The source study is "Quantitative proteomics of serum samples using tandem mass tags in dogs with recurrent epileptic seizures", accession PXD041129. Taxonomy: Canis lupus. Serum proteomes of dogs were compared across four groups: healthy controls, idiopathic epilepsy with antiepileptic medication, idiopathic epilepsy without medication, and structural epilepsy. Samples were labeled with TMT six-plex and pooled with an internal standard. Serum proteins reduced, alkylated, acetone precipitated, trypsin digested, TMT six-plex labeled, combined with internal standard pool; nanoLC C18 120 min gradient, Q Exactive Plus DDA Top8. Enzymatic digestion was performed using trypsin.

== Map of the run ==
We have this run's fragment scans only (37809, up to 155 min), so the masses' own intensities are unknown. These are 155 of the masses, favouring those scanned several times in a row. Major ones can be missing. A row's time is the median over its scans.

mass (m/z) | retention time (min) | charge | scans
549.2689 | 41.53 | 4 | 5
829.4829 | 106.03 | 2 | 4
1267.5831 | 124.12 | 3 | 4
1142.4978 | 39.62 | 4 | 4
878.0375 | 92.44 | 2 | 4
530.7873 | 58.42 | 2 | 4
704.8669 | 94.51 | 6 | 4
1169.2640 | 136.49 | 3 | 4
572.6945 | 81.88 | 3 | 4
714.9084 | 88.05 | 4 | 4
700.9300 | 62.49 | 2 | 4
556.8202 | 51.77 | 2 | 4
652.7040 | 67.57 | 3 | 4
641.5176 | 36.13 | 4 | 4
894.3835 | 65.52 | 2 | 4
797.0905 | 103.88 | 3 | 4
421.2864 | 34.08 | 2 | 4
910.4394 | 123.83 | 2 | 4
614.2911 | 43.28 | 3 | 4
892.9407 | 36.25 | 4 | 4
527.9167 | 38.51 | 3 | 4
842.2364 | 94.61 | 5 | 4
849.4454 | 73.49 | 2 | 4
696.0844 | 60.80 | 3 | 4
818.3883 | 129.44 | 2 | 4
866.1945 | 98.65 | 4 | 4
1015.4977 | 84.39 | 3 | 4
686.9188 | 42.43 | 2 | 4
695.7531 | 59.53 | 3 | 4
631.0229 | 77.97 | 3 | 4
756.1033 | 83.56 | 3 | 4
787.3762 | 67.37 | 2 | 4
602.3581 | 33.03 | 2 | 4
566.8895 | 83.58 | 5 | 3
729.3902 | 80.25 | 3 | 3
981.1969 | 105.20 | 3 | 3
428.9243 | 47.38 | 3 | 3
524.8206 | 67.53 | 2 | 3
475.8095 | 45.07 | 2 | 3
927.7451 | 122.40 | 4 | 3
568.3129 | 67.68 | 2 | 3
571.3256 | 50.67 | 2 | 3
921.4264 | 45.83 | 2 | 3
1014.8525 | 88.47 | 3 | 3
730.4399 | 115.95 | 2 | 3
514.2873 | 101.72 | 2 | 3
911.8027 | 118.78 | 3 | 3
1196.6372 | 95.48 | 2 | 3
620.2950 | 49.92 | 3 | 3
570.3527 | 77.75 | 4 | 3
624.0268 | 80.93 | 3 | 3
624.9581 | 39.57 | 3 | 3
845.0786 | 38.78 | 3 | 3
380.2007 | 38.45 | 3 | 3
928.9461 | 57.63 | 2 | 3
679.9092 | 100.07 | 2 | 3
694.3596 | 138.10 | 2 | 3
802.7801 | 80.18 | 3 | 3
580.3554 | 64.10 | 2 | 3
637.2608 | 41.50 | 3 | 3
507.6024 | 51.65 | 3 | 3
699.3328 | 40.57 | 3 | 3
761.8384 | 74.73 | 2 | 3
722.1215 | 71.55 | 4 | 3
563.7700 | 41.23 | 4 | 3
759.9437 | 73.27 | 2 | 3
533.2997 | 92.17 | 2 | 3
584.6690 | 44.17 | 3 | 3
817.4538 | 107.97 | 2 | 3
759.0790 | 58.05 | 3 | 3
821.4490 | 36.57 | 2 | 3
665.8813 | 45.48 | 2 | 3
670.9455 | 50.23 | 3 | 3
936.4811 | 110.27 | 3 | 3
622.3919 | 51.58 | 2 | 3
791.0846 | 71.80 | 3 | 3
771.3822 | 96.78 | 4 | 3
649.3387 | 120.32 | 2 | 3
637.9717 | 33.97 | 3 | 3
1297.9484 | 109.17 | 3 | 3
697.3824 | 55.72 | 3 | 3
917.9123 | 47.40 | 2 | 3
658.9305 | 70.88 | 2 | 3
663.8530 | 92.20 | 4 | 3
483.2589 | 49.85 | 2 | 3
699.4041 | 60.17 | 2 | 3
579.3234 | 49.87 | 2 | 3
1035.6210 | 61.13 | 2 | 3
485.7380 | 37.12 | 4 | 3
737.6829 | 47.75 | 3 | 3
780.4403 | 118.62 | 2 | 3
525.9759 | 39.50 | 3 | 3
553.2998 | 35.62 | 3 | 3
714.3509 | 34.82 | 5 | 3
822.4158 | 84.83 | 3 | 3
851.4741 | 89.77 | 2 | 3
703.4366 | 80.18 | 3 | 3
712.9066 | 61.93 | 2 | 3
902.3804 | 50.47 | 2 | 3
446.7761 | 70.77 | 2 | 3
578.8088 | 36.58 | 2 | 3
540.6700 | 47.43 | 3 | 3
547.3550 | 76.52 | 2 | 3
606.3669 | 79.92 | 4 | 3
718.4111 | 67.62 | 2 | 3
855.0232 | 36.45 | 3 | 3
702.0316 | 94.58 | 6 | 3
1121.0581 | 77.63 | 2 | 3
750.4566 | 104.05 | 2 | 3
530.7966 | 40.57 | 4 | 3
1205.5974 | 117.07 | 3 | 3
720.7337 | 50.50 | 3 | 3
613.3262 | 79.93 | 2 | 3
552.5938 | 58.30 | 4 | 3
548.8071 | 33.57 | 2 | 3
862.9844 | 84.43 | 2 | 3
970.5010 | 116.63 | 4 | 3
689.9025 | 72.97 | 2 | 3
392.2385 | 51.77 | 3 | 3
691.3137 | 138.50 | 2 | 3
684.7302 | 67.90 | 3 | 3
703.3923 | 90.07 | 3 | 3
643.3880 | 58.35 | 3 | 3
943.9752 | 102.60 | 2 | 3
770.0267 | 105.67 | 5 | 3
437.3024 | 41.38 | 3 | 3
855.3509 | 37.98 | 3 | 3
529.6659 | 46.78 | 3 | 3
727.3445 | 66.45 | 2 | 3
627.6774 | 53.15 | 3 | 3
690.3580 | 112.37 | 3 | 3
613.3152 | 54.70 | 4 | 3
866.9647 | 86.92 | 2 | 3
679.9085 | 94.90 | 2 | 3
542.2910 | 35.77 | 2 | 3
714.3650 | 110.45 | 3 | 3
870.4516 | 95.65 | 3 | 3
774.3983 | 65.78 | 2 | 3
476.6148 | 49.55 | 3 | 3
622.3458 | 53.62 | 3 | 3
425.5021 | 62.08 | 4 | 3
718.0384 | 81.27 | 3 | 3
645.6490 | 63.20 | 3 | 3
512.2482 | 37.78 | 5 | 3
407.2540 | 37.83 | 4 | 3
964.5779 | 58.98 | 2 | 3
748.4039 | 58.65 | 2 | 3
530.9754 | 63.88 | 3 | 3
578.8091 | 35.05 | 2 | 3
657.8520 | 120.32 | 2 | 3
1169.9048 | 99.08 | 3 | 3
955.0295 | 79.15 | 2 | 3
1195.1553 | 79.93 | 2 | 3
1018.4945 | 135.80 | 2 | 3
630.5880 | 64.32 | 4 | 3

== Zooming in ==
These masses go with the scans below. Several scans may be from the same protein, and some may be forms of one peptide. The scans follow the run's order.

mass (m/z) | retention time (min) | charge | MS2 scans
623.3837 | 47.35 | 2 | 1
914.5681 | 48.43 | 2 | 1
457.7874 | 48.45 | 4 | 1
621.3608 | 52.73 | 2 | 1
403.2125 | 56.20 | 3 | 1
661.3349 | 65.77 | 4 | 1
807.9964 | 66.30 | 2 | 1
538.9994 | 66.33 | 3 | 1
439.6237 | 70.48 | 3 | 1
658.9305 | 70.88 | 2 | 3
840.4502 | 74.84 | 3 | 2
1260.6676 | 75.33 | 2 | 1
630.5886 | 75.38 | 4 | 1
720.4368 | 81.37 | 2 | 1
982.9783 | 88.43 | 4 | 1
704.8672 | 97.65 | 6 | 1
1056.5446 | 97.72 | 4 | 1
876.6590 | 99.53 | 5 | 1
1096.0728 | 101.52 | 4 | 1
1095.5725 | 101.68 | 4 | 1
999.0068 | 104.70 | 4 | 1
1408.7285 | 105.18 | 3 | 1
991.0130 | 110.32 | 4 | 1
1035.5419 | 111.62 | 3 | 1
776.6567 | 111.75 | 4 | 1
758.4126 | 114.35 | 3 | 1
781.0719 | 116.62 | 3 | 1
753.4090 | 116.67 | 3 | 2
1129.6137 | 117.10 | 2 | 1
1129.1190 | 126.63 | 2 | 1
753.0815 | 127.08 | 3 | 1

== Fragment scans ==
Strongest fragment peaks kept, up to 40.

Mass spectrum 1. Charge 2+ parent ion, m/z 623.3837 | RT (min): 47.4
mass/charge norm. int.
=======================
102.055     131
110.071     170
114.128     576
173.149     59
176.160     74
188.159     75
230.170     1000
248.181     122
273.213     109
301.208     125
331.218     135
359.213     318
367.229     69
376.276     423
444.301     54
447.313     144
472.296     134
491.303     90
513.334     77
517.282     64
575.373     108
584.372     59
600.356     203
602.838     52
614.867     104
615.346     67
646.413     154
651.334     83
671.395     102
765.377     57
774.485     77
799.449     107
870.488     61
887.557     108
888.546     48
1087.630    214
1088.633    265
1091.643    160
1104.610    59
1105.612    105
Shortlist:
1. (+229.16)-ELQAQAK(+229.16): secure, 99%
Protein: Apolipoprotein A-II (APOA2, E2RAK7)
Peak assignments:
| m/z | ion |
|---|---|
| 102.055 | imm. E |
| 230.170 | intact tag |
| 331.218 | a1 |
| 359.213 | b1 |
| 376.276 | y1 |
| 444.301 | a2 |
| 447.313 | y2 |
| 472.296 | b2 |
| 575.373 | y3 |
| 600.356 | b3 |
| 614.867 | precursor-17^2 |
| 646.413 | y4 |
| 671.395 | b4 |
| 799.449 | b5 |
| 870.488 | b6 |
| 887.557 | y6 |

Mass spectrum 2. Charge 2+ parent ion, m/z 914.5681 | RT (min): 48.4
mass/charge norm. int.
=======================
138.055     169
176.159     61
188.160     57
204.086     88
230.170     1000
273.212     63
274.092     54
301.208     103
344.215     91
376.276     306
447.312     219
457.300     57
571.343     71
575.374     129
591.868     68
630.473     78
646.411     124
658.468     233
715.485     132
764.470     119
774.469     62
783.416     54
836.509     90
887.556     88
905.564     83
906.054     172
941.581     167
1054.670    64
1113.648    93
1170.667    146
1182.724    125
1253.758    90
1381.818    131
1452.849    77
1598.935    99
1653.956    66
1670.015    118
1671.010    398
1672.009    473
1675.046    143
Against scan 1, the neutral mass is about 582.37 Da heavier. The peaks in common include that scan's y1, y2, y3, y4 and y6. Moved by the same mass: scan 1's b1 to 941.581 (b5 here), b2 to 1054.670 (b6 here), b3 to 1182.724 (b7 here), b4 to 1253.758 (b8 here), b5 to 1381.818 (b9 here).
Shortlist:
1. (+229.16)-AK(+229.16)GPELQAQAK(+229.16): secure, 99%
Protein: Apolipoprotein A-II (APOA2, E2RAK7)
Peak assignments:
| m/z | ion |
|---|---|
| 230.170 | intact tag |
| 273.212 | a1 |
| 301.208 | b1 |
| 376.276 | y1 |
| 447.312 | y2 |
| 575.374 | y3 |
| 591.868 | b7^2 |
| 630.473 | a2 |
| 646.411 | y4 |
| 658.468 | b2 |
| 715.485 | b3 |
| 764.470 | y10^2 |
| 774.469 | y5 |
| 887.556 | y6 |
| 905.564 | precursor-18^2 |
| 906.054 | precursor-17^2 |
| 941.581 | b5 |
| 1054.670 | b6 |
| 1113.648 | y8 |
| 1170.667 | y9 |
| 1182.724 | b7 |
| 1253.758 | b8 |
| 1381.818 | b9 |
| 1452.849 | b10 |

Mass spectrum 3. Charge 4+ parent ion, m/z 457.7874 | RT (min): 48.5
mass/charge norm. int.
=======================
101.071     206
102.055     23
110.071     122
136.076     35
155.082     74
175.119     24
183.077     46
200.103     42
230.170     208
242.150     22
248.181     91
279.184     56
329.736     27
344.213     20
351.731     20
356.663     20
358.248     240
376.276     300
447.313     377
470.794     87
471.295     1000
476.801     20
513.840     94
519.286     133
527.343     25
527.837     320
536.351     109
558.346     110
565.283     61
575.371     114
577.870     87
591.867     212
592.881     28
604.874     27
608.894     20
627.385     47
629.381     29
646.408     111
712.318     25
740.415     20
Same neutral mass as scan 2, at another charge and at about the same time. Shared peaks include scan 2's b7^2, y1, y2, y3 and y4.
Shortlist:
1. (+229.16)-AK(+229.16)GPELQAQAK(+229.16): secure, 99%
Protein: Apolipoprotein A-II (APOA2, E2RAK7)
Peak assignments:
| m/z | ion |
|---|---|
| 101.071 | imm. Q |
| 102.055 | imm. E |
| 155.082 | int(GP) |
| 200.103 | int(QA) |
| 230.170 | intact tag |
| 242.150 | int(LQ) |
| 329.736 | b2^2 |
| 358.248 | b3^2 |
| 376.276 | y1 |
| 447.313 | y2 |
| 471.295 | b5^2 |
| 527.837 | b6^2 |
| 558.346 | y3-17 |
| 575.371 | y3 |
| 591.867 | b7^2 |
| 627.385 | b8^2 |
| 629.381 | y4-17 |
| 646.408 | y4 |

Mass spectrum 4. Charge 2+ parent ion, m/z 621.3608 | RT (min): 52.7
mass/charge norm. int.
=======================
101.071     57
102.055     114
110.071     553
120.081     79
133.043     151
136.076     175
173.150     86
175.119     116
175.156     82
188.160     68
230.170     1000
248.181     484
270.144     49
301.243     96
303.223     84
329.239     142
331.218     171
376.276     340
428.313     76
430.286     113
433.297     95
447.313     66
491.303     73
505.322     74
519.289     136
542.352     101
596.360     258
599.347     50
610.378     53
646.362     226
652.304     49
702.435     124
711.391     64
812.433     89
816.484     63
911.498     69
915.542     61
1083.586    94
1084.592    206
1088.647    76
Shortlist:
1. (+229.16)-TVTDYGK(+229.16): secure, 99%
Protein: Apolipoprotein A-II (APOA2, E2RAK7)
Peak assignments:
| m/z | ion |
|---|---|
| 136.076 | imm. Y |
| 230.170 | intact tag |
| 303.223 | a1 |
| 331.218 | b1 |
| 376.276 | y1 |
| 430.286 | b2 |
| 433.297 | y2 |
| 596.360 | y3 |
| 646.362 | b4 |
| 711.391 | y4 |
| 812.433 | y5 |
| 911.498 | y6 |

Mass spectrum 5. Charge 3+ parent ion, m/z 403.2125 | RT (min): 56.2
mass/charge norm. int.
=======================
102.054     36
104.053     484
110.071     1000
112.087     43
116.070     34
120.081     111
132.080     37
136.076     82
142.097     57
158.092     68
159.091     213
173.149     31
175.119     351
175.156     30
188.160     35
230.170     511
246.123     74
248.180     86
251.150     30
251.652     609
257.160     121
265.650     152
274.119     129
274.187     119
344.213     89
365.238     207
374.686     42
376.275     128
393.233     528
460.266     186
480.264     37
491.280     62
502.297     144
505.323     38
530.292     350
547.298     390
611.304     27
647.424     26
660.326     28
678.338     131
Shortlist:
1. (+229.16)-YHMQMLR: probable, 85%
Protein: Voltage-gated inwardly rectifying potassium channel KCNH2 (KCNH7, A0A8C0TJH8)
Peak assignments:
| m/z | ion |
|---|---|
| 104.053 | imm. M |
| 110.071 | imm. H |
| 112.087 | imm. R-17 |
| 136.076 | imm. Y |
| 158.092 | y1-17 |
| 175.119 | y1 |
| 230.170 | intact tag |
| 265.650 | b2^2 |
| 365.238 | a1 |
| 393.233 | b1 |
| 502.297 | a2 |
| 530.292 | b2 |
| 547.298 | y4 |
| 678.338 | y5 |

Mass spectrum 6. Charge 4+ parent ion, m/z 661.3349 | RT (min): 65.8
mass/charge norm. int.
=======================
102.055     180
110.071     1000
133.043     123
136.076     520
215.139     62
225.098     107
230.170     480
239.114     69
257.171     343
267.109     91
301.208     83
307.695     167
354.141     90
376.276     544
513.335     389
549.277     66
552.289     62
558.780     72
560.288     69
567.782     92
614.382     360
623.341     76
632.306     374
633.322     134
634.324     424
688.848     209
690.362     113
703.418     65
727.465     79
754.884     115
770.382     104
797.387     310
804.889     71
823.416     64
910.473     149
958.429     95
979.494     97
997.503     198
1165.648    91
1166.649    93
Shortlist:
1. (+229.16)-SSTEYLSHELYSC(+57.02)EITHK(+229.16): secure, 99%
Protein: Ig-like domain-containing protein (A0A8I3NNP1)
Peak assignments:
| m/z | ion |
|---|---|
| 102.055 | imm. E |
| 110.071 | imm. H |
| 133.043 | imm. C(cam) |
| 136.076 | imm. Y |
| 215.139 | int(IT) |
| 225.098 | int(SH) |
| 230.170 | intact tag |
| 239.114 | int(TH) |
| 257.171 | y2^2 |
| 267.109 | int(HE) |
| 307.695 | y3^2 |
| 354.141 | int(SHE) |
| 376.276 | y1 |
| 513.335 | y2 |
| 549.277 | y11^3 |
| 552.289 | y7^2 |
| 558.780 | b8-18^2 |
| 567.782 | b8^2 |
| 614.382 | y3 |
| 632.306 | b9^2 |
| 634.324 | b4 |
| 688.848 | b10^2 |
| 690.362 | y9^2 |
| 727.465 | y4 |
| 754.884 | y10^2 |
| 770.382 | b11^2 |
| 797.387 | b5 |
| 804.889 | b12-18^2 |
| 823.416 | y11^2 |
| 910.473 | b6 |
| 958.429 | b14^2 |
| 979.494 | b7-18 |
| 997.503 | b7 |

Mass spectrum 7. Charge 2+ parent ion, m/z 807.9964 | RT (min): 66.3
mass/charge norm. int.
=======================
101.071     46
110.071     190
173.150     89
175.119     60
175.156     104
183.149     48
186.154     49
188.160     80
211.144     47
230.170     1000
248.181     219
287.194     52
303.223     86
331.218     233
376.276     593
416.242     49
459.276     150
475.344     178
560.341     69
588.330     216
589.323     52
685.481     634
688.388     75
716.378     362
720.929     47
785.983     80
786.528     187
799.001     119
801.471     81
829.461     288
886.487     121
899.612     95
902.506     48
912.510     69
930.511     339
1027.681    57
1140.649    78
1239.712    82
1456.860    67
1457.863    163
Shortlist:
1. (+229.16)-TQEQLTPLVK(+229.16): secure, 99%
Protein: Apolipoprotein A-II (APOA2, E2RAK7)
Peak assignments:
| m/z | ion |
|---|---|
| 101.071 | imm. Q |
| 183.149 | int(PL-28) |
| 211.144 | int(PL) |
| 230.170 | intact tag |
| 303.223 | a1 |
| 331.218 | b1 |
| 376.276 | y1 |
| 459.276 | b2 |
| 475.344 | y2 |
| 685.481 | y4 |
| 688.388 | a4 |
| 716.378 | b4 |
| 786.528 | y5 |
| 801.471 | a5 |
| 829.461 | b5 |
| 899.612 | y6 |
| 930.511 | b6 |
| 1140.649 | b8 |
| 1239.712 | b9 |

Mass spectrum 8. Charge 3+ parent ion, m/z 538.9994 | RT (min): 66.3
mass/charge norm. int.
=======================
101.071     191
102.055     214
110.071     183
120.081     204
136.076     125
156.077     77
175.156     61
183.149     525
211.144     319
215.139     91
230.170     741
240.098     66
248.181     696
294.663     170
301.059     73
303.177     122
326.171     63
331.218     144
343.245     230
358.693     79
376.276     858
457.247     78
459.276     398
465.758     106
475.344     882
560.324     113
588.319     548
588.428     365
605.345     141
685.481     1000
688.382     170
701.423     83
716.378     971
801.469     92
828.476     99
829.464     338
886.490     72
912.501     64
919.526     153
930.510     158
The same neutral mass as scan 7, at another charge and at about the same time. Shared peaks include scan 7's b1, b2, b4, b5, b6, y1, y2 and y4.
Shortlist:
1. (+229.16)-TQEQLTPLVK(+229.16): secure, 99%
Protein: Apolipoprotein A-II (APOA2, E2RAK7)
Peak assignments:
| m/z | ion |
|---|---|
| 101.071 | imm. Q |
| 102.055 | imm. E |
| 183.149 | int(PL-28) |
| 211.144 | int(PL) |
| 215.139 | int(LT) |
| 230.170 | intact tag |
| 331.218 | b1 |
| 343.245 | y4^2 |
| 376.276 | y1 |
| 459.276 | b2 |
| 475.344 | y2 |
| 560.324 | a3 |
| 588.319 | b3 |
| 588.428 | y3 |
| 685.481 | y4 |
| 688.382 | a4 |
| 716.378 | b4 |
| 801.469 | a5 |
| 829.464 | b5 |
| 912.501 | b6-18 |
| 930.510 | b6 |

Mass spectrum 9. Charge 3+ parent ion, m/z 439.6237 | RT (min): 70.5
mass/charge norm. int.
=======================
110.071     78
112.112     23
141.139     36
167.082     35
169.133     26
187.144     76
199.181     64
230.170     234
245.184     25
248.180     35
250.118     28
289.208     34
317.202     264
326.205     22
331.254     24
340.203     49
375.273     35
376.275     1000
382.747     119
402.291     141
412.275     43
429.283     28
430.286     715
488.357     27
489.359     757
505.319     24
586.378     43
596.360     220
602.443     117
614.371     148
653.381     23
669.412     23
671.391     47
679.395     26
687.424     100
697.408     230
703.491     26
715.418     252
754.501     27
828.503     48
Shortlist:
1. (+229.16)-SLPSTLIK(+229.16): secure, 99%
Protein: Ig-like domain-containing protein (A0A8I3NNP1)
Peak assignments:
| m/z | ion |
|---|---|
| 230.170 | intact tag |
| 245.184 | y2^2 |
| 289.208 | a1 |
| 317.202 | b1 |
| 376.275 | y1 |
| 402.291 | a2 |
| 412.275 | b2-18 |
| 430.286 | b2 |
| 489.359 | y2 |
| 586.378 | a4 |
| 596.360 | b4-18 |
| 602.443 | y3 |
| 614.371 | b4 |
| 687.424 | a5 |
| 697.408 | b5-18 |
| 703.491 | y4 |
| 715.418 | b5 |
| 828.503 | b6 |

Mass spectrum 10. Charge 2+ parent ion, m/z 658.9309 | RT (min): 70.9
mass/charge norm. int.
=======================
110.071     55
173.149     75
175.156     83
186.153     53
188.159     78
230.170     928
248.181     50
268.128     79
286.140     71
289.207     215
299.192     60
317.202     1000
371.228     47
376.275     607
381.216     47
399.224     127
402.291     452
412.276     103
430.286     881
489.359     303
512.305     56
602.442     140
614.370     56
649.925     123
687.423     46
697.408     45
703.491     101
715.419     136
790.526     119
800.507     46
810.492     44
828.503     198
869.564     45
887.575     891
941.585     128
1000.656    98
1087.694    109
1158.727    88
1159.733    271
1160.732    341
The same neutral mass as scan 9, in a different charge state and at about the same time. The peaks in common include that scan's b2, b4, b5, b6, y1, y2, y3 and y4.
Shortlist:
1. (+229.16)-SLPSTLIK(+229.16): secure, 99%
Protein: Ig-like domain-containing protein (A0A8I3NNP1)
Peak assignments:
| m/z | ion |
|---|---|
| 230.170 | intact tag |
| 268.128 | int(PST-18) |
| 286.140 | int(PST) |
| 289.207 | a1 |
| 317.202 | b1 |
| 376.275 | y1 |
| 399.224 | int(LPST) |
| 402.291 | a2 |
| 412.276 | b2-18 |
| 430.286 | b2 |
| 489.359 | y2 |
| 512.305 | int(PSTLI) |
| 602.442 | y3 |
| 614.370 | b4 |
| 649.925 | precursor-18^2 |
| 687.423 | a5 |
| 697.408 | b5-18 |
| 703.491 | y4 |
| 715.419 | b5 |
| 790.526 | y5 |
| 800.507 | a6 |
| 810.492 | b6-18 |
| 828.503 | b6 |
| 869.564 | y6-18 |
| 887.575 | y6 |
| 941.585 | b7 |
| 1000.656 | y7 |

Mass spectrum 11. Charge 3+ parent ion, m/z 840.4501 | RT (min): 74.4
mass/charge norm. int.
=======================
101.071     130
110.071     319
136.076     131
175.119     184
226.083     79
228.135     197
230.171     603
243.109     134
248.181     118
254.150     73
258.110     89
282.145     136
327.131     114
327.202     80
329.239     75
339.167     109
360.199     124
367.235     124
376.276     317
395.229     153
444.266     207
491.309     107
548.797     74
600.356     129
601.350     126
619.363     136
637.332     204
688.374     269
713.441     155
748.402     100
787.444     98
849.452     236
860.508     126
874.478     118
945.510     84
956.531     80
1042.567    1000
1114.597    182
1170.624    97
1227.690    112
Shortlist:
1. (+229.16)-VDGVIQDTGIQESVTEQDK(+229.16): secure, 99%
Protein: Ig-like domain-containing protein (A0A8I3NNP1)
Peak assignments:
| m/z | ion |
|---|---|
| 101.071 | imm. Q |
| 230.171 | intact tag |
| 329.239 | b1 |
| 376.276 | y1 |
| 444.266 | b2 |
| 491.309 | y2 |
| 600.356 | b4 |
| 601.350 | y3-18 |
| 619.363 | y3 |
| 713.441 | b5 |
| 748.402 | y4 |
| 849.452 | y5 |
| 956.531 | b7 |
| 1114.597 | b9 |
| 1227.690 | b10 |

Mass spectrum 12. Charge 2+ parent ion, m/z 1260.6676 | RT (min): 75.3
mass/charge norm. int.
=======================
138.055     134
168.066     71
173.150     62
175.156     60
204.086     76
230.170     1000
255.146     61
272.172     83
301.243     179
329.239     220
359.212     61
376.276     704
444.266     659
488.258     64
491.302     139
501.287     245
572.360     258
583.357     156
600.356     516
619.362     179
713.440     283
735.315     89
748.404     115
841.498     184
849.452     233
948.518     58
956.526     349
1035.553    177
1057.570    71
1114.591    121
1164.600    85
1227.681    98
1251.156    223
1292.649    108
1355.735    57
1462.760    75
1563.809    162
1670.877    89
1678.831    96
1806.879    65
Shortlist:
1. (+229.16)-VDGVIQDTGIQESVTEQDK(+229.16) via the M+1 peak: secure, 99%
Protein: Ig-like domain-containing protein (A0A8I3NNP1)
Peak assignments:
| m/z | ion |
|---|---|
| 230.170 | intact tag |
| 301.243 | a1 |
| 329.239 | b1 |
| 376.276 | y1 |
| 444.266 | b2 |
| 491.302 | y2 |
| 501.287 | b3 |
| 572.360 | a4 |
| 600.356 | b4 |
| 619.362 | y3 |
| 713.440 | b5 |
| 748.404 | y4 |
| 841.498 | b6 |
| 849.452 | y5 |
| 948.518 | y6 |
| 956.526 | b7 |
| 1035.553 | y7 |
| 1057.570 | b8 |
| 1114.591 | b9 |
| 1164.600 | y8 |
| 1227.681 | b10 |
| 1251.156 | precursor-18^2 |
| 1292.649 | y9 |
| 1355.735 | b11 |
| 1462.760 | y11 |
| 1563.809 | y12 |
| 1670.877 | b14 |
| 1678.831 | y13 |
| 1806.879 | y14 |

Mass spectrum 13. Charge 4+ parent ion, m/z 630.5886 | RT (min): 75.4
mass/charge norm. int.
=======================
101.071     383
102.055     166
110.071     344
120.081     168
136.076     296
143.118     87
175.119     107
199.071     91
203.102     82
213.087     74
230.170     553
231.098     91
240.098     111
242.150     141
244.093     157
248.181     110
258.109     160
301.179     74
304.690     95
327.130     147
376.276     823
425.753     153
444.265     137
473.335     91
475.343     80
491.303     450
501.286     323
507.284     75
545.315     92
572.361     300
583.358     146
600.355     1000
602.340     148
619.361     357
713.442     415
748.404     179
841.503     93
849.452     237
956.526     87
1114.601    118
Same neutral mass as scan 11, at another charge. Recurring here: that scan's b5, b7, b9, y1, y2, y3, y4 and y5.
Shortlist:
1. (+229.16)-VDGVIQDTGIQESVTEQDK(+229.16): secure, 99%
Protein: Ig-like domain-containing protein (A0A8I3NNP1)
Peak assignments:
| m/z | ion |
|---|---|
| 101.071 | imm. Q |
| 102.055 | imm. E |
| 203.102 | int(TE-28) |
| 213.087 | int(TE-18) |
| 230.170 | intact tag |
| 231.098 | int(TE) |
| 240.098 | int(QE-18) |
| 242.150 | int(IQ) |
| 244.093 | int(QD) |
| 258.109 | int(QE) |
| 301.179 | y3-18^2 |
| 376.276 | y1 |
| 444.265 | b2 |
| 491.303 | y2 |
| 501.286 | b3 |
| 572.361 | a4 |
| 600.355 | b4 |
| 602.340 | y3-17 |
| 619.361 | y3 |
| 713.442 | b5 |
| 748.404 | y4 |
| 841.503 | b6 |
| 849.452 | y5 |
| 956.526 | b7 |
| 1114.601 | b9 |

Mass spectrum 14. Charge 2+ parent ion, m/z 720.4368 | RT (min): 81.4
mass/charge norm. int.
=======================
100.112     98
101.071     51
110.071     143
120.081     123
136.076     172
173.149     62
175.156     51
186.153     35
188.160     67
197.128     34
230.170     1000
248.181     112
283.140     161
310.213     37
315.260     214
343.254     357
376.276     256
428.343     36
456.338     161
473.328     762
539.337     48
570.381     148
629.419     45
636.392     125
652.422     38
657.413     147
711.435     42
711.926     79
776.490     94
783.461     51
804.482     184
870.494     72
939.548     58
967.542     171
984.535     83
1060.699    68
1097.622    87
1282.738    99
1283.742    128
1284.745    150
Shortlist:
1. (+229.16)-LLNSFYPK(+229.16): secure, 99%
Protein: Ig-like domain-containing protein (A0A8I3NNP1)
Peak assignments:
| m/z | ion |
|---|---|
| 120.081 | imm. F |
| 136.076 | imm. Y |
| 230.170 | intact tag |
| 315.260 | a1 |
| 343.254 | b1 |
| 376.276 | y1 |
| 428.343 | a2 |
| 456.338 | b2 |
| 473.328 | y2 |
| 570.381 | b3 |
| 629.419 | a4 |
| 636.392 | y3 |
| 657.413 | b4 |
| 711.435 | precursor-18^2 |
| 711.926 | precursor-17^2 |
| 776.490 | a5 |
| 783.461 | y4 |
| 804.482 | b5 |
| 870.494 | y5 |
| 939.548 | a6 |
| 967.542 | b6 |
| 984.535 | y6 |
| 1097.622 | y7 |

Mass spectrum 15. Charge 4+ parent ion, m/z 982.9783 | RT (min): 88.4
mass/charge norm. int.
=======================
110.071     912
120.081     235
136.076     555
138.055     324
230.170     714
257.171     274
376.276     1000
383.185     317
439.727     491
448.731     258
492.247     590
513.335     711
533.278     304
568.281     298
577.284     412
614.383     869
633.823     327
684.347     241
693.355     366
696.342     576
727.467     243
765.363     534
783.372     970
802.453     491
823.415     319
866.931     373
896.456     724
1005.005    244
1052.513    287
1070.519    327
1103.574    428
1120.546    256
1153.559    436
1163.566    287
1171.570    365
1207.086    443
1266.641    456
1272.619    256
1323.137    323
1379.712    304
Compared with scan 6, this peptide measures about 1286.57 Da heavier. Recurring here: that scan's y1, y2, y2^2, y3, y4 and y11^2.
Shortlist:
1. (+229.16)-DSTYSLSSTLTMSSTEYLSHELYSC(+57.02)EITHK(+229.16): secure, 99%
Protein: Ig-like domain-containing protein (A0A8I3NNP1)
Peak assignments:
| m/z | ion |
|---|---|
| 110.071 | imm. H |
| 136.076 | imm. Y |
| 230.170 | intact tag |
| 257.171 | y2^2 |
| 376.276 | y1 |
| 513.335 | y2 |
| 533.278 | b3 |
| 614.383 | y3 |
| 633.823 | y8^2 |
| 696.342 | b4 |
| 727.467 | y4 |
| 765.363 | b5-18 |
| 783.372 | b5 |
| 823.415 | y11^2 |
| 866.931 | y12^2 |
| 896.456 | b6 |
| 1005.005 | y14^2 |
| 1052.513 | b8-18 |
| 1070.519 | b8 |
| 1103.574 | y7 |
| 1153.559 | b9-18 |
| 1163.566 | y17^2 |
| 1171.570 | b9 |
| 1207.086 | y18^2 |
| 1266.641 | y8 |
| 1323.137 | y20^2 |
| 1379.712 | y9 |

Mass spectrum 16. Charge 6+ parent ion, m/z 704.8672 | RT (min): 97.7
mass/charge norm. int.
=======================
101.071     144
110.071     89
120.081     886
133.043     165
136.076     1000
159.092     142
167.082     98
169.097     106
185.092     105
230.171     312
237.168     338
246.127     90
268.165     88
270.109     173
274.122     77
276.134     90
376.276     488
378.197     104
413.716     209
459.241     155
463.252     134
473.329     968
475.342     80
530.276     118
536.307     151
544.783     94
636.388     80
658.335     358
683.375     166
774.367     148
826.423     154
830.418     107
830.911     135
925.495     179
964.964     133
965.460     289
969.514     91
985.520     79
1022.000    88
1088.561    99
Shortlist:
1. (+229.16)-NDAQPAVYLFQPSPDQLHTGSASVVC(+57.02)LLN(+0.98)SFYPK(+229.16) via the M+1 peak: favoured, 75%
2. (+229.16)-NDAQPAVYLFQPSPDQLHTGSASVVC(+57.02)LLNSFYPK(+229.16) via the M+2 peak: outside chance, 15%
A deamidated peptide is hard to tell from a heavier isotope of the unmodified one.
Protein: Ig-like domain-containing protein (A0A8I3NNP1)
Peak assignments (first sequence):
| m/z | ion |
|---|---|
| 101.071 | imm. Q |
| 110.071 | imm. H |
| 120.081 | imm. F |
| 133.043 | imm. C(cam) |
| 136.076 | imm. Y |
| 167.082 | int(PS-18) |
| 169.097 | int(PA) |
| 185.092 | int(PS) |
| 230.171 | intact tag |
| 237.168 | y2^2 |
| 246.127 | int(C(+57.02)L-28) |
| 268.165 | int(PAV) |
| 274.122 | int(C(+57.02)L) |
| 276.134 | int(FQ) |
| 376.276 | y1 |
| 459.241 | b2 |
| 473.329 | y2 |
| 530.276 | b3 |
| 636.388 | y3 |
| 658.335 | b4 |
| 826.423 | b6 |
| 925.495 | b7 |
| 985.520 | y6 |
| 1088.561 | b8 |

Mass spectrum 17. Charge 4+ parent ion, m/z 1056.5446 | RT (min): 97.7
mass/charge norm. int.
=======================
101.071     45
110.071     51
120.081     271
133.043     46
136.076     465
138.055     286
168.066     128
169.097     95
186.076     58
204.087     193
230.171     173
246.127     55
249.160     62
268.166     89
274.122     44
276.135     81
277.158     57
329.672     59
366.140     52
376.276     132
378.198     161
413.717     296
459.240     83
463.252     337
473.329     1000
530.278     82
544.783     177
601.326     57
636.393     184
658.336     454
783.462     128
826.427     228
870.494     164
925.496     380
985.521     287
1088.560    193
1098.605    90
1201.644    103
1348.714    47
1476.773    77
Against scan 14, the neutral mass is about 2783.29 Da heavier. The peaks in common include scan 14's y1, y2, y3, y4 and y5.
Shortlist:
1. (+229.16)-NDAQPAVYLFQPSPDQLHTGSASVVC(+57.02)LLN(+0.98)SFYPK(+229.16): probable, 90%
Protein: Ig-like domain-containing protein (A0A8I3NNP1)
Peak assignments:
| m/z | ion |
|---|---|
| 101.071 | imm. Q |
| 110.071 | imm. H |
| 120.081 | imm. F |
| 133.043 | imm. C(cam) |
| 136.076 | imm. Y |
| 169.097 | int(PA) |
| 230.171 | intact tag |
| 246.127 | int(C(+57.02)L-28) |
| 249.160 | int(YL-28) |
| 268.166 | int(PAV) |
| 274.122 | int(C(+57.02)L) |
| 276.135 | int(FQ) |
| 277.158 | int(YL) |
| 376.276 | y1 |
| 459.240 | b2 |
| 473.329 | y2 |
| 530.278 | b3 |
| 636.393 | y3 |
| 658.336 | b4 |
| 783.462 | y4 |
| 826.427 | b6 |
| 870.494 | y5 |
| 925.496 | b7 |
| 985.521 | y6 |
| 1088.560 | b8 |
| 1098.605 | y7 |
| 1201.644 | b9 |
| 1348.714 | b10 |
| 1476.773 | b11 |

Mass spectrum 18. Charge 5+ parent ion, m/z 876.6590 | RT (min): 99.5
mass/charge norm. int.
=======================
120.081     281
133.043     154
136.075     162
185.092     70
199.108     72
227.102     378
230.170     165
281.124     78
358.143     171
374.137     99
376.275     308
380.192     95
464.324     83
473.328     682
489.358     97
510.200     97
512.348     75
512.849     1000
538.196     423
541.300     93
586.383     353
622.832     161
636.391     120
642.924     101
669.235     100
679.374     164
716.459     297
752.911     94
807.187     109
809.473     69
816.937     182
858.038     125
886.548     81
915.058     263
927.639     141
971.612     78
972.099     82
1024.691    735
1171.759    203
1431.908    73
Shortlist:
1. (+229.16)-RNDAQPAVYLFQPSPDQLHTGSASVVC(+57.02)LLNSFYPK(+229.16) via the M+1 peak: uncertain, 50%
2. (+229.16)-RNDAQPAVYLFQPSPDQLHTGSASVVC(+57.02)LLN(+0.98)SFYPK(+229.16): outside chance, 5%
A deamidated peptide is hard to tell from a heavier isotope of the unmodified one.
Protein: Ig-like domain-containing protein (A0A8I3NNP1), if the peptide is right
Peak assignments (first sequence):
| m/z | ion |
|---|---|
| 120.081 | imm. F |
| 133.043 | imm. C(cam) |
| 136.075 | imm. Y |
| 230.170 | intact tag |
| 376.275 | y1 |
| 473.328 | y2 |
| 541.300 | b8^2 |
| 622.832 | b9^2 |
| 636.391 | y3 |
| 679.374 | b10^2 |
| 752.911 | b11^2 |
| 816.937 | b12^2 |

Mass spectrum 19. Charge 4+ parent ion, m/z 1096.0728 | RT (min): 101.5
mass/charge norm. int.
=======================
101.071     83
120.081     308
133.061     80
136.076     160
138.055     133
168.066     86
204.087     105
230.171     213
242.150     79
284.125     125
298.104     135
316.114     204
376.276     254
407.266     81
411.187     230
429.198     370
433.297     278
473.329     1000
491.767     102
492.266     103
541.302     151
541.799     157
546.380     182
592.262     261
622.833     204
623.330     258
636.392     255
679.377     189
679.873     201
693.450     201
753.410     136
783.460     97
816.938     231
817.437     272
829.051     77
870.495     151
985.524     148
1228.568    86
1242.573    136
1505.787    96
Shortlist:
1. (+229.16)-RNDAQPAVYLFQPSPDQLHTGSASVVC(+57.02)LLN(+0.98)SFYPK(+229.16) via the M+2 peak: favoured, 80%
2. (+229.16)-RNDAQPAVYLFQPSPDQLHTGSASVVC(+57.02)LLNSFYPK(+229.16) via the M+3 peak: outside chance, 5%
A deamidated peptide is hard to tell from a heavier isotope of the unmodified one.
Protein: Ig-like domain-containing protein (A0A8I3NNP1)
Peak assignments (first sequence):
| m/z | ion |
|---|---|
| 101.071 | imm. Q |
| 120.081 | imm. F |
| 136.076 | imm. Y |
| 230.171 | intact tag |
| 242.150 | b2-17^2 |
| 376.276 | y1 |
| 473.329 | y2 |
| 491.767 | b7^2 |
| 492.266 | b7^2 isotope |
| 541.302 | b8^2 |
| 622.833 | b9^2 |
| 623.330 | b9^2 isotope |
| 636.392 | y3 |
| 679.377 | b10^2 |
| 679.873 | b10^2 isotope |
| 783.460 | y4 |
| 816.938 | b12^2 |
| 817.437 | b12^2 isotope |
| 870.495 | y5 |
| 985.524 | y6 |

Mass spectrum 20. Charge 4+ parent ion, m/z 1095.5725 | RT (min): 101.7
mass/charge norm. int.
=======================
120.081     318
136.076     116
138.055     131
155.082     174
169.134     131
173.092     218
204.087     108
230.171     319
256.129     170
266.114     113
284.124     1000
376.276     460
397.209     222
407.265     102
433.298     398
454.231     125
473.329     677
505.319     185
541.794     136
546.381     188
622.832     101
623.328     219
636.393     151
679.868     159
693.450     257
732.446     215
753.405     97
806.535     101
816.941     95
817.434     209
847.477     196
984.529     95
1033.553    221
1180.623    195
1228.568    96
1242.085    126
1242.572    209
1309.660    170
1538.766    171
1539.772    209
Relative to scan 17, the neutral mass is about 156.11 Da heavier. The peaks in common include that scan's y1, y2 and y3.
Shortlist:
1. (+229.16)-RN(+0.98)DAQPAVYLFQPSPDQLHTGSASVVC(+57.02)LLNSFYPK(+229.16): favoured, 75%
2. (+229.16)-RNDAQ(+0.98)PAVYLFQPSPDQLHTGSASVVC(+57.02)LLNSFYPK(+229.16): outside chance, 5%
The fragments leave the site open.
Protein: Ig-like domain-containing protein (A0A8I3NNP1), if the peptide is right
Peak assignments (first sequence):
| m/z | ion |
|---|---|
| 120.081 | imm. F |
| 136.076 | imm. Y |
| 230.171 | intact tag |
| 376.276 | y1 |
| 454.231 | int(PDQL) |
| 473.329 | y2 |
| 541.794 | b8^2 |
| 623.328 | b9^2 |
| 636.393 | y3 |
| 679.868 | b10^2 |
| 753.405 | b11^2 |
| 817.434 | b12^2 |
| 984.529 | y6 |

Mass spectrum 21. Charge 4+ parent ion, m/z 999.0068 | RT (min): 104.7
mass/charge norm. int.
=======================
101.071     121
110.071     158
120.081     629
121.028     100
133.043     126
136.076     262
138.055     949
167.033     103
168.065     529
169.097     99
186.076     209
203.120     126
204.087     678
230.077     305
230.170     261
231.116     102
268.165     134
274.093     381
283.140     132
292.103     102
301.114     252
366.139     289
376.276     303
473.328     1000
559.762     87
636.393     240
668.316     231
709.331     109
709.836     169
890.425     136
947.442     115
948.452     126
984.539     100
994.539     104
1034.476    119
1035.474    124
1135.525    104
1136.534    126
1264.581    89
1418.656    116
Relative to scan 17, this peptide measures about 230.15 Da lighter. The peaks in common include that scan's y1, y2 and y3.
Shortlist:
1. NDAQPAVYLFQPSPDQLHTGSASVVC(+57.02)LLNSFYPK(+229.16): uncertain, 60%
Protein: Ig-like domain-containing protein (A0A8I3NNP1), if the peptide is right
Peak assignments:
| m/z | ion |
|---|---|
| 101.071 | imm. Q |
| 110.071 | imm. H |
| 120.081 | imm. F |
| 133.043 | imm. C(cam) |
| 136.076 | imm. Y |
| 230.077 | b2 |
| 230.170 | intact tag |
| 268.165 | int(PAV) |
| 301.114 | b3 |
| 376.276 | y1 |
| 473.328 | y2 |
| 636.393 | y3 |
| 984.539 | y6 |

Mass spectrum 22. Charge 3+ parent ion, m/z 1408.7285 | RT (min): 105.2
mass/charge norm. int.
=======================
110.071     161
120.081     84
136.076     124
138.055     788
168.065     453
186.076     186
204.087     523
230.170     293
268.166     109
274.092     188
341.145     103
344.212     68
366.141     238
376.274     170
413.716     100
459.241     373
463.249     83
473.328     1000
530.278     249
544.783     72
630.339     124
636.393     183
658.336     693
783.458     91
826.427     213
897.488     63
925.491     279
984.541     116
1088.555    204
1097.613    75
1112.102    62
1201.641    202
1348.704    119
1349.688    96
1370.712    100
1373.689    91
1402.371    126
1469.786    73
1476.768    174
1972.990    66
Shortlist:
1. (+229.16)-NDAQPAVYLFQPSPDQLHTGSASVVC(+57.02)LLNSFYPK(+229.16) via the M+2 peak: secure, 98%
Protein: Ig-like domain-containing protein (A0A8I3NNP1)
Peak assignments:
| m/z | ion |
|---|---|
| 110.071 | imm. H |
| 120.081 | imm. F |
| 136.076 | imm. Y |
| 230.170 | intact tag |
| 268.166 | int(PAV) |
| 341.145 | int(PDQ) |
| 344.212 | b1 |
| 376.274 | y1 |
| 459.241 | b2 |
| 473.328 | y2 |
| 530.278 | b3 |
| 630.339 | a4 |
| 636.393 | y3 |
| 658.336 | b4 |
| 783.458 | y4 |
| 826.427 | b6 |
| 925.491 | b7 |
| 984.541 | y6 |
| 1088.555 | b8 |
| 1097.613 | y7 |
| 1201.641 | b9 |
| 1348.704 | b10 |
| 1370.712 | y9 |
| 1373.689 | y23^2 |
| 1402.371 | precursor-17^3 |
| 1469.786 | y10 |
| 1476.768 | b11 |

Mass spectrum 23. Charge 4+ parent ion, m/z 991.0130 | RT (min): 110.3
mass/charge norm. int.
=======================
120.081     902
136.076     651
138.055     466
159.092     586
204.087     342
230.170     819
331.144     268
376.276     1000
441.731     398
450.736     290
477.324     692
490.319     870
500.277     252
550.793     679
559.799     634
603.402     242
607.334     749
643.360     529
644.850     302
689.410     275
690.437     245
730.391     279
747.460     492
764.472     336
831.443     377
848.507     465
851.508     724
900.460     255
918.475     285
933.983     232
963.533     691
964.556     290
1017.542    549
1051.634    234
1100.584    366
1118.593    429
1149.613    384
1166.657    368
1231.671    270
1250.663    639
Shortlist:
1. (+229.16)-DNIASTSVTLGC(+57.02)LVTGYLPMSTTVTWDTGSLNK(+229.16): secure, 99%
Protein: Immunoglobulin heavy constant epsilon (A0A8I3PJN5)
Peak assignments:
| m/z | ion |
|---|---|
| 136.076 | imm. Y |
| 159.092 | imm. W |
| 230.170 | intact tag |
| 331.144 | int(LGC(+57.02)) |
| 376.276 | y1 |
| 490.319 | y2 |
| 603.402 | y3 |
| 643.360 | b4 |
| 690.437 | y4 |
| 730.391 | b5 |
| 747.460 | y5 |
| 831.443 | b6 |
| 848.507 | y6 |
| 900.460 | b7-18 |
| 918.475 | b7 |
| 933.983 | y15^2 |
| 963.533 | y7 |
| 1017.542 | b8 |
| 1100.584 | b9-18 |
| 1118.593 | b9 |
| 1149.613 | y8 |
| 1231.671 | b10 |
| 1250.663 | y9 |

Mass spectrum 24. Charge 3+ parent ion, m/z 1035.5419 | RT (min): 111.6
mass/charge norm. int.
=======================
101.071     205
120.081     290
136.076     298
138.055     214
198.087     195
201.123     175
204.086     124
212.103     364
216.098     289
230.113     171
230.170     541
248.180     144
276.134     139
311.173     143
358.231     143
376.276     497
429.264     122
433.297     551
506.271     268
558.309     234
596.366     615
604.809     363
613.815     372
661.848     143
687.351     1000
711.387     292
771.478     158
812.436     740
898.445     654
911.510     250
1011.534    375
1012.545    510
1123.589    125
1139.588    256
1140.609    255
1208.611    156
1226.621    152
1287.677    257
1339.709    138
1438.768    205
Shortlist:
1. (+229.16)-QAEEPNLQSLVSQYFQTVTDYGK(+229.16) via the M+1 peak: secure, 99%
Protein: Apolipoprotein A-II (APOA2, E2RAK7)
Peak assignments:
| m/z | ion |
|---|---|
| 101.071 | imm. Q |
| 120.081 | imm. F |
| 136.076 | imm. Y |
| 198.087 | int(QS-18) |
| 201.123 | int(SL) |
| 212.103 | int(PN) |
| 216.098 | int(QS) |
| 230.113 | int(QT) |
| 230.170 | intact tag |
| 276.134 | int(FQ) |
| 358.231 | b1 |
| 376.276 | y1 |
| 429.264 | b2 |
| 433.297 | y2 |
| 558.309 | b3 |
| 596.366 | y3 |
| 687.351 | b4 |
| 711.387 | y4 |
| 812.436 | y5 |
| 898.445 | b6 |
| 911.510 | y6 |
| 1011.534 | b7 |
| 1012.545 | y7 |
| 1123.589 | y8-17 |
| 1139.588 | b8 |
| 1140.609 | y8 |
| 1208.611 | b9-18 |
| 1226.621 | b9 |
| 1287.677 | y9 |
| 1339.709 | b10 |
| 1438.768 | b11 |

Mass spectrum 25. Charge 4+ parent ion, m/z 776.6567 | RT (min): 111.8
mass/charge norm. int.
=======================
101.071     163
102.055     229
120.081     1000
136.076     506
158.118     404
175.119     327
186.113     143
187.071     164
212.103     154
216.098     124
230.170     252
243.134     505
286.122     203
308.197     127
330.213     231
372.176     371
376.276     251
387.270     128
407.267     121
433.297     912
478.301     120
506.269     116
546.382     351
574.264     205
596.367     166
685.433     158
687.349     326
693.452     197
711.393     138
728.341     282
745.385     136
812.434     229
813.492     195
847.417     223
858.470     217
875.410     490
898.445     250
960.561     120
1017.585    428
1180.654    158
Relative to scan 4, the neutral mass is about 1861.89 Da heavier. Shared peaks include scan 4's y1, y2, y3, y4 and y5.
Shortlist:
1. (+229.16)-QAEEPNLQSLVSQYFQTVTDYGK(+229.16): probable, 90%
Protein: Apolipoprotein A-II (APOA2, E2RAK7)
Peak assignments:
| m/z | ion |
|---|---|
| 101.071 | imm. Q |
| 102.055 | imm. E |
| 120.081 | imm. F |
| 136.076 | imm. Y |
| 230.170 | intact tag |
| 376.276 | y1 |
| 433.297 | y2 |
| 596.367 | y3 |
| 687.349 | b4 |
| 711.393 | y4 |
| 812.434 | y5 |
| 898.445 | b6 |

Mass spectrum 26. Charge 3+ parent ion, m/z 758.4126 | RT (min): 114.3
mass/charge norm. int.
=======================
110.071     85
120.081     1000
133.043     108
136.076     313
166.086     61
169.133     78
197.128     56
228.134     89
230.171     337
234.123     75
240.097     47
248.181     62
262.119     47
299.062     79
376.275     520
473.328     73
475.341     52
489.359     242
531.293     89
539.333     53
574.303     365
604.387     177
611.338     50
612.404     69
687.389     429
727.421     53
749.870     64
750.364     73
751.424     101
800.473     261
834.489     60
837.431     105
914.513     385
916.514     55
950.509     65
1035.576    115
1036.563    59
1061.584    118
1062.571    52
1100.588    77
Shortlist:
1. (+229.16)-AGTDLLNFLSNFM(+15.99)DLK(+229.16): secure, 99%
Protein: Apolipoprotein A-II (APOA2, E2RAK7)
Peak assignments:
| m/z | ion |
|---|---|
| 120.081 | imm. F |
| 228.134 | int(LN) |
| 230.171 | intact tag |
| 234.123 | int(NF-28) |
| 262.119 | int(NF) |
| 376.275 | y1 |
| 489.359 | y2 |
| 574.303 | b4 |
| 604.387 | y3 |
| 687.389 | b5 |
| 751.424 | y4 |
| 800.473 | b6 |
| 834.489 | y5-64 |
| 914.513 | b7 |
| 1061.584 | b8 |

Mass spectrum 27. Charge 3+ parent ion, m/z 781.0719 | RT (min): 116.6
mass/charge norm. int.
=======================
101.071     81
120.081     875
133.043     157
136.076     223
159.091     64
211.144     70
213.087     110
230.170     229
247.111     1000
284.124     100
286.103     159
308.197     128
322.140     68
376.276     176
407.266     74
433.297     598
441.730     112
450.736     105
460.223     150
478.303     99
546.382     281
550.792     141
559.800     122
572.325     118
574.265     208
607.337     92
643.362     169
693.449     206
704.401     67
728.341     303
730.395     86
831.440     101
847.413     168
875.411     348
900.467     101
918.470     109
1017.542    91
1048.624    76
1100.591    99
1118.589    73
Compared with scan 23, this peptide measures about 1619.83 Da lighter. Shared peaks include that scan's b4, b5, b6, b7, b8 and b9.
Shortlist:
1. (+229.16)-DNIASTSVTLGC(+57.02)LVTGYLPM: probable, 90%
Protein: Immunoglobulin heavy constant epsilon (A0A8I3PJN5)
Peak assignments:
| m/z | ion |
|---|---|
| 133.043 | imm. C(cam) |
| 136.076 | imm. Y |
| 230.170 | intact tag |
| 247.111 | y2 |
| 322.140 | int(TGY) |
| 572.325 | b3 |
| 643.362 | b4 |
| 730.395 | b5 |
| 831.440 | b6 |
| 900.467 | b7-18 |
| 918.470 | b7 |
| 1017.542 | b8 |
| 1118.589 | b9 |

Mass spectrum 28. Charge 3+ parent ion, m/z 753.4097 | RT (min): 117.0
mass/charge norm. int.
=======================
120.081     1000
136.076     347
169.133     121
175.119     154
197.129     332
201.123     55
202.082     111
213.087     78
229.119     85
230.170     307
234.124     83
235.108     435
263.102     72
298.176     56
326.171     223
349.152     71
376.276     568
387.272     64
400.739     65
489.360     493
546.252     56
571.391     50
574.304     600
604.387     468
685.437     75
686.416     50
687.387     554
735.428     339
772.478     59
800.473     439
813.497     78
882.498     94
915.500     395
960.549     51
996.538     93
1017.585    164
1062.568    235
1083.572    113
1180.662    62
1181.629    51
Compared with scan 26, the neutral mass is about 15.01 Da lighter. Recurring here: scan 26's b4, b5, b6, y1, y2 and y3.
Shortlist:
1. (+229.16)-AGTDLLN(+0.98)FLSNFMDLK(+229.16): secure, 99%
Protein: Apolipoprotein A-II (APOA2, E2RAK7)
Peak assignments:
| m/z | ion |
|---|---|
| 120.081 | imm. F |
| 201.123 | int(LS) |
| 202.082 | int(SN) |
| 229.119 | int(DL) |
| 230.170 | intact tag |
| 235.108 | int(N(+0.98)F-28) |
| 263.102 | int(N(+0.98)F) |
| 349.152 | int(SNF) |
| 376.276 | y1 |
| 489.360 | y2 |
| 574.304 | b4 |
| 604.387 | y3 |
| 687.387 | b5 |
| 735.428 | y4 |
| 772.478 | a6 |
| 800.473 | b6 |
| 882.498 | y5 |
| 915.500 | b7 |
| 996.538 | y6 |
| 1062.568 | b8 |
| 1083.572 | y7 |

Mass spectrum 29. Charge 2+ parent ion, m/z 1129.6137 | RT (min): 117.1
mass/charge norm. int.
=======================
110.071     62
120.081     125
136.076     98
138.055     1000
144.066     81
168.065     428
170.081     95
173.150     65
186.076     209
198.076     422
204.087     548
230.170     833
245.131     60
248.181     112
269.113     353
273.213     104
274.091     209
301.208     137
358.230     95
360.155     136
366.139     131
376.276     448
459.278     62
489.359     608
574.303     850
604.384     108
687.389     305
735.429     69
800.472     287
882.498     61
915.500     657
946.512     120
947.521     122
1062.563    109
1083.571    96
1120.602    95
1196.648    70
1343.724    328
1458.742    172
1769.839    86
The same neutral mass as scan 28, at another charge and at about the same time. Recurring here: scan 28's b7, b8, y1, y2, y3, y4, y5 and y7.
Shortlist:
1. (+229.16)-AGTDLLN(+0.98)FLSNFMDLK(+229.16): secure, 99%
Protein: Apolipoprotein A-II (APOA2, E2RAK7)
Peak assignments:
| m/z | ion |
|---|---|
| 120.081 | imm. F |
| 230.170 | intact tag |
| 273.213 | a1 |
| 301.208 | b1 |
| 358.230 | b2 |
| 376.276 | y1 |
| 459.278 | b3 |
| 489.359 | y2 |
| 574.303 | b4 |
| 604.384 | y3 |
| 687.389 | b5 |
| 735.429 | y4 |
| 800.472 | b6 |
| 882.498 | y5 |
| 915.500 | b7 |
| 1062.563 | b8 |
| 1083.571 | y7 |
| 1120.602 | precursor-18^2 |
| 1196.648 | y8 |
| 1343.724 | y9 |
| 1458.742 | y10 |

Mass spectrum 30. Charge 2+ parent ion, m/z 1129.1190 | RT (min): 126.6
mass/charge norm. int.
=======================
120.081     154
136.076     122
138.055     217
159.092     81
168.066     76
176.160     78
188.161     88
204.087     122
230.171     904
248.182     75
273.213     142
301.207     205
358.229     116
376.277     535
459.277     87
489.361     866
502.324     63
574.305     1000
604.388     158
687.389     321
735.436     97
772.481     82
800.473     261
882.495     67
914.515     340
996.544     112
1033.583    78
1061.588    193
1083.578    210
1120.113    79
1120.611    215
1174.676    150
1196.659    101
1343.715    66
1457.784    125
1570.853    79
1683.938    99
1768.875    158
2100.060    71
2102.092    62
Compared with scan 28, the neutral mass is about 0.98 Da lighter. The peaks in common include scan 28's b6, y1, y2, y3, y4, y5, y6 and y7. Moved by the same mass: scan 28's b7 to 914.515, b8 to 1061.588.
Shortlist:
1. (+229.16)-AGTDLLNFLSNFMDLK(+229.16): secure, 99%
Protein: Apolipoprotein A-II (APOA2, E2RAK7)
Peak assignments:
| m/z | ion |
|---|---|
| 120.081 | imm. F |
| 230.171 | intact tag |
| 273.213 | a1 |
| 301.207 | b1 |
| 358.229 | b2 |
| 376.277 | y1 |
| 459.277 | b3 |
| 489.361 | y2 |
| 574.305 | b4 |
| 604.388 | y3 |
| 687.389 | b5 |
| 735.436 | y4 |
| 772.481 | a6 |
| 800.473 | b6 |
| 882.495 | y5 |
| 914.515 | b7 |
| 996.544 | y6 |
| 1061.588 | b8 |
| 1083.578 | y7 |
| 1120.113 | precursor-18^2 |
| 1120.611 | precursor-17^2 |
| 1174.676 | b9 |
| 1196.659 | y8 |
| 1343.715 | y9 |
| 1457.784 | y10 |
| 1570.853 | y11 |
| 1683.938 | y12 |
| 1768.875 | b14 |

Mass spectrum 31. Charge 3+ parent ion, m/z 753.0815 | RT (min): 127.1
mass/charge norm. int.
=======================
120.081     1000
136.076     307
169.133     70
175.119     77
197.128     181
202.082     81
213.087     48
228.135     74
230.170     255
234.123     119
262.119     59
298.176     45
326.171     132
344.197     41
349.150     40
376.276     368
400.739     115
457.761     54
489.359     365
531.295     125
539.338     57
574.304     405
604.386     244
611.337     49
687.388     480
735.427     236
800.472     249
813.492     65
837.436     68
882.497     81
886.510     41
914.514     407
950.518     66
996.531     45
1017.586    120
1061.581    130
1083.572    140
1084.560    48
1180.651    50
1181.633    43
Same neutral mass as scan 30, in a different charge state and at about the same time. Recurring here: that scan's b8, y1, y2, y3, y4, y5, y6 and y7.
Shortlist:
1. (+229.16)-AGTDLLNFLSNFMDLK(+229.16): secure, 99%
Protein: Apolipoprotein A-II (APOA2, E2RAK7)
Peak assignments:
| m/z | ion |
|---|---|
| 120.081 | imm. F |
| 202.082 | int(SN) |
| 228.135 | int(LN) |
| 230.170 | intact tag |
| 234.123 | int(NF-28) |
| 262.119 | int(NF) |
| 349.150 | int(SNF) |
| 376.276 | y1 |
| 489.359 | y2 |
| 574.304 | b4 |
| 604.386 | y3 |
| 687.388 | b5 |
| 735.427 | y4 |
| 800.472 | b6 |
| 882.497 | y5 |
| 914.514 | b7 |
| 996.531 | y6 |
| 1061.581 | b8 |
| 1083.572 | y7 |

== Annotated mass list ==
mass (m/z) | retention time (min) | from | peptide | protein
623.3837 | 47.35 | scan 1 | (+229.16)-ELQAQAK(+229.16) | APOA2
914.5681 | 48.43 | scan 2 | (+229.16)-AK(+229.16)GPELQAQAK(+229.16) | APOA2
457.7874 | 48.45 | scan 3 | (+229.16)-AK(+229.16)GPELQAQAK(+229.16) | APOA2
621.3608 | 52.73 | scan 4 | (+229.16)-TVTDYGK(+229.16) | APOA2
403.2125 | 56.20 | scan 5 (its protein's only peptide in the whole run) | (+229.16)-YHMQMLR | KCNH7 (rests on one peptide)
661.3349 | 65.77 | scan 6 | (+229.16)-SSTEYLSHELYSC(+57.02)EITHK(+229.16) | Ig-like domain-containing protein (A0A8I3NNP1)
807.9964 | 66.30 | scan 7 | (+229.16)-TQEQLTPLVK(+229.16) | APOA2
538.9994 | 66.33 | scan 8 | (+229.16)-TQEQLTPLVK(+229.16) | APOA2
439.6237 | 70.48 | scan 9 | (+229.16)-SLPSTLIK(+229.16) | Ig-like domain-containing protein (A0A8I3NNP1)
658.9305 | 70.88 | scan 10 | (+229.16)-SLPSTLIK(+229.16) | Ig-like domain-containing protein (A0A8I3NNP1)
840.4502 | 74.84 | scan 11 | (+229.16)-VDGVIQDTGIQESVTEQDK(+229.16) | Ig-like domain-containing protein (A0A8I3NNP1)
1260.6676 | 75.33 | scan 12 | (+229.16)-VDGVIQDTGIQESVTEQDK(+229.16) via the M+1 peak | Ig-like domain-containing protein (A0A8I3NNP1)
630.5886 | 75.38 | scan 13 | (+229.16)-VDGVIQDTGIQESVTEQDK(+229.16) | Ig-like domain-containing protein (A0A8I3NNP1)
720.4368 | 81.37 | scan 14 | (+229.16)-LLNSFYPK(+229.16) | Ig-like domain-containing protein (A0A8I3NNP1)
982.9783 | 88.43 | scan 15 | (+229.16)-DSTYSLSSTLTMSSTEYLSHELYSC(+57.02)EITHK(+229.16) | Ig-like domain-containing protein (A0A8I3NNP1)
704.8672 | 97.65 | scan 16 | (+229.16)-NDAQPAVYLFQPSPDQLHTGSASVVC(+57.02)LLN(+0.98)SFYPK(+229.16) via the M+1 peak (uncertain) | Ig-like domain-containing protein (A0A8I3NNP1)
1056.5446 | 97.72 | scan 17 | (+229.16)-NDAQPAVYLFQPSPDQLHTGSASVVC(+57.02)LLN(+0.98)SFYPK(+229.16) | Ig-like domain-containing protein (A0A8I3NNP1)
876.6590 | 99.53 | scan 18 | (+229.16)-RNDAQPAVYLFQPSPDQLHTGSASVVC(+57.02)LLNSFYPK(+229.16) via the M+1 peak (only a guess) | Ig-like domain-containing protein (A0A8I3NNP1), if the peptide is right
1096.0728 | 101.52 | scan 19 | (+229.16)-RNDAQPAVYLFQPSPDQLHTGSASVVC(+57.02)LLN(+0.98)SFYPK(+229.16) via the M+2 peak (uncertain) | Ig-like domain-containing protein (A0A8I3NNP1)
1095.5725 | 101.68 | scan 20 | (+229.16)-RN(+0.98)DAQPAVYLFQPSPDQLHTGSASVVC(+57.02)LLNSFYPK(+229.16) (uncertain) | Ig-like domain-containing protein (A0A8I3NNP1), if the peptide is right
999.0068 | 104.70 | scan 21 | NDAQPAVYLFQPSPDQLHTGSASVVC(+57.02)LLNSFYPK(+229.16) (uncertain) | Ig-like domain-containing protein (A0A8I3NNP1), if the peptide is right
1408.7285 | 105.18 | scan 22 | (+229.16)-NDAQPAVYLFQPSPDQLHTGSASVVC(+57.02)LLNSFYPK(+229.16) via the M+2 peak | Ig-like domain-containing protein (A0A8I3NNP1)
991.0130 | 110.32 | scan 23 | (+229.16)-DNIASTSVTLGC(+57.02)LVTGYLPMSTTVTWDTGSLNK(+229.16) | Immunoglobulin heavy constant epsilon (A0A8I3PJN5)
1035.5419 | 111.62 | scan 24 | (+229.16)-QAEEPNLQSLVSQYFQTVTDYGK(+229.16) via the M+1 peak | APOA2
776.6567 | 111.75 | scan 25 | (+229.16)-QAEEPNLQSLVSQYFQTVTDYGK(+229.16) | APOA2
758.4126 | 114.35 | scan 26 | (+229.16)-AGTDLLNFLSNFM(+15.99)DLK(+229.16) | APOA2
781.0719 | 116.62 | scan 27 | (+229.16)-DNIASTSVTLGC(+57.02)LVTGYLPM | Immunoglobulin heavy constant epsilon (A0A8I3PJN5)
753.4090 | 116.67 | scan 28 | (+229.16)-AGTDLLN(+0.98)FLSNFMDLK(+229.16) | APOA2
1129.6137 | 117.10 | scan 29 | (+229.16)-AGTDLLN(+0.98)FLSNFMDLK(+229.16) | APOA2
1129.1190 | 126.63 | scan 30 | (+229.16)-AGTDLLNFLSNFMDLK(+229.16) | APOA2
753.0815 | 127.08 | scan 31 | (+229.16)-AGTDLLNFLSNFMDLK(+229.16) | APOA2

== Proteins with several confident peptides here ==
- Scans 1, 2, 3, 4, 7, 8, 24, 25, 26, 28, 29, 30 and 31: 6 peptides of Apolipoprotein A-II (APOA2, E2RAK7). These scans cover residues 24-46, 52-62, 68-77 and 79-94 of its 100 residues.
- Scans 6, 9, 10, 11, 12, 13, 14, 15, 16, 17, 19 and 22: 7 peptides of Ig-like domain-containing protein (A0A8I3NNP1). These scans cover residues 115-149 and 157-213 of its 224 residues. Scans 18, 20 and 21 may belong here too.
- Scans 23 and 27: 2 peptides of Immunoglobulin heavy constant epsilon (A0A8I3PJN5). These scans cover residues 17-49 of its 399 residues.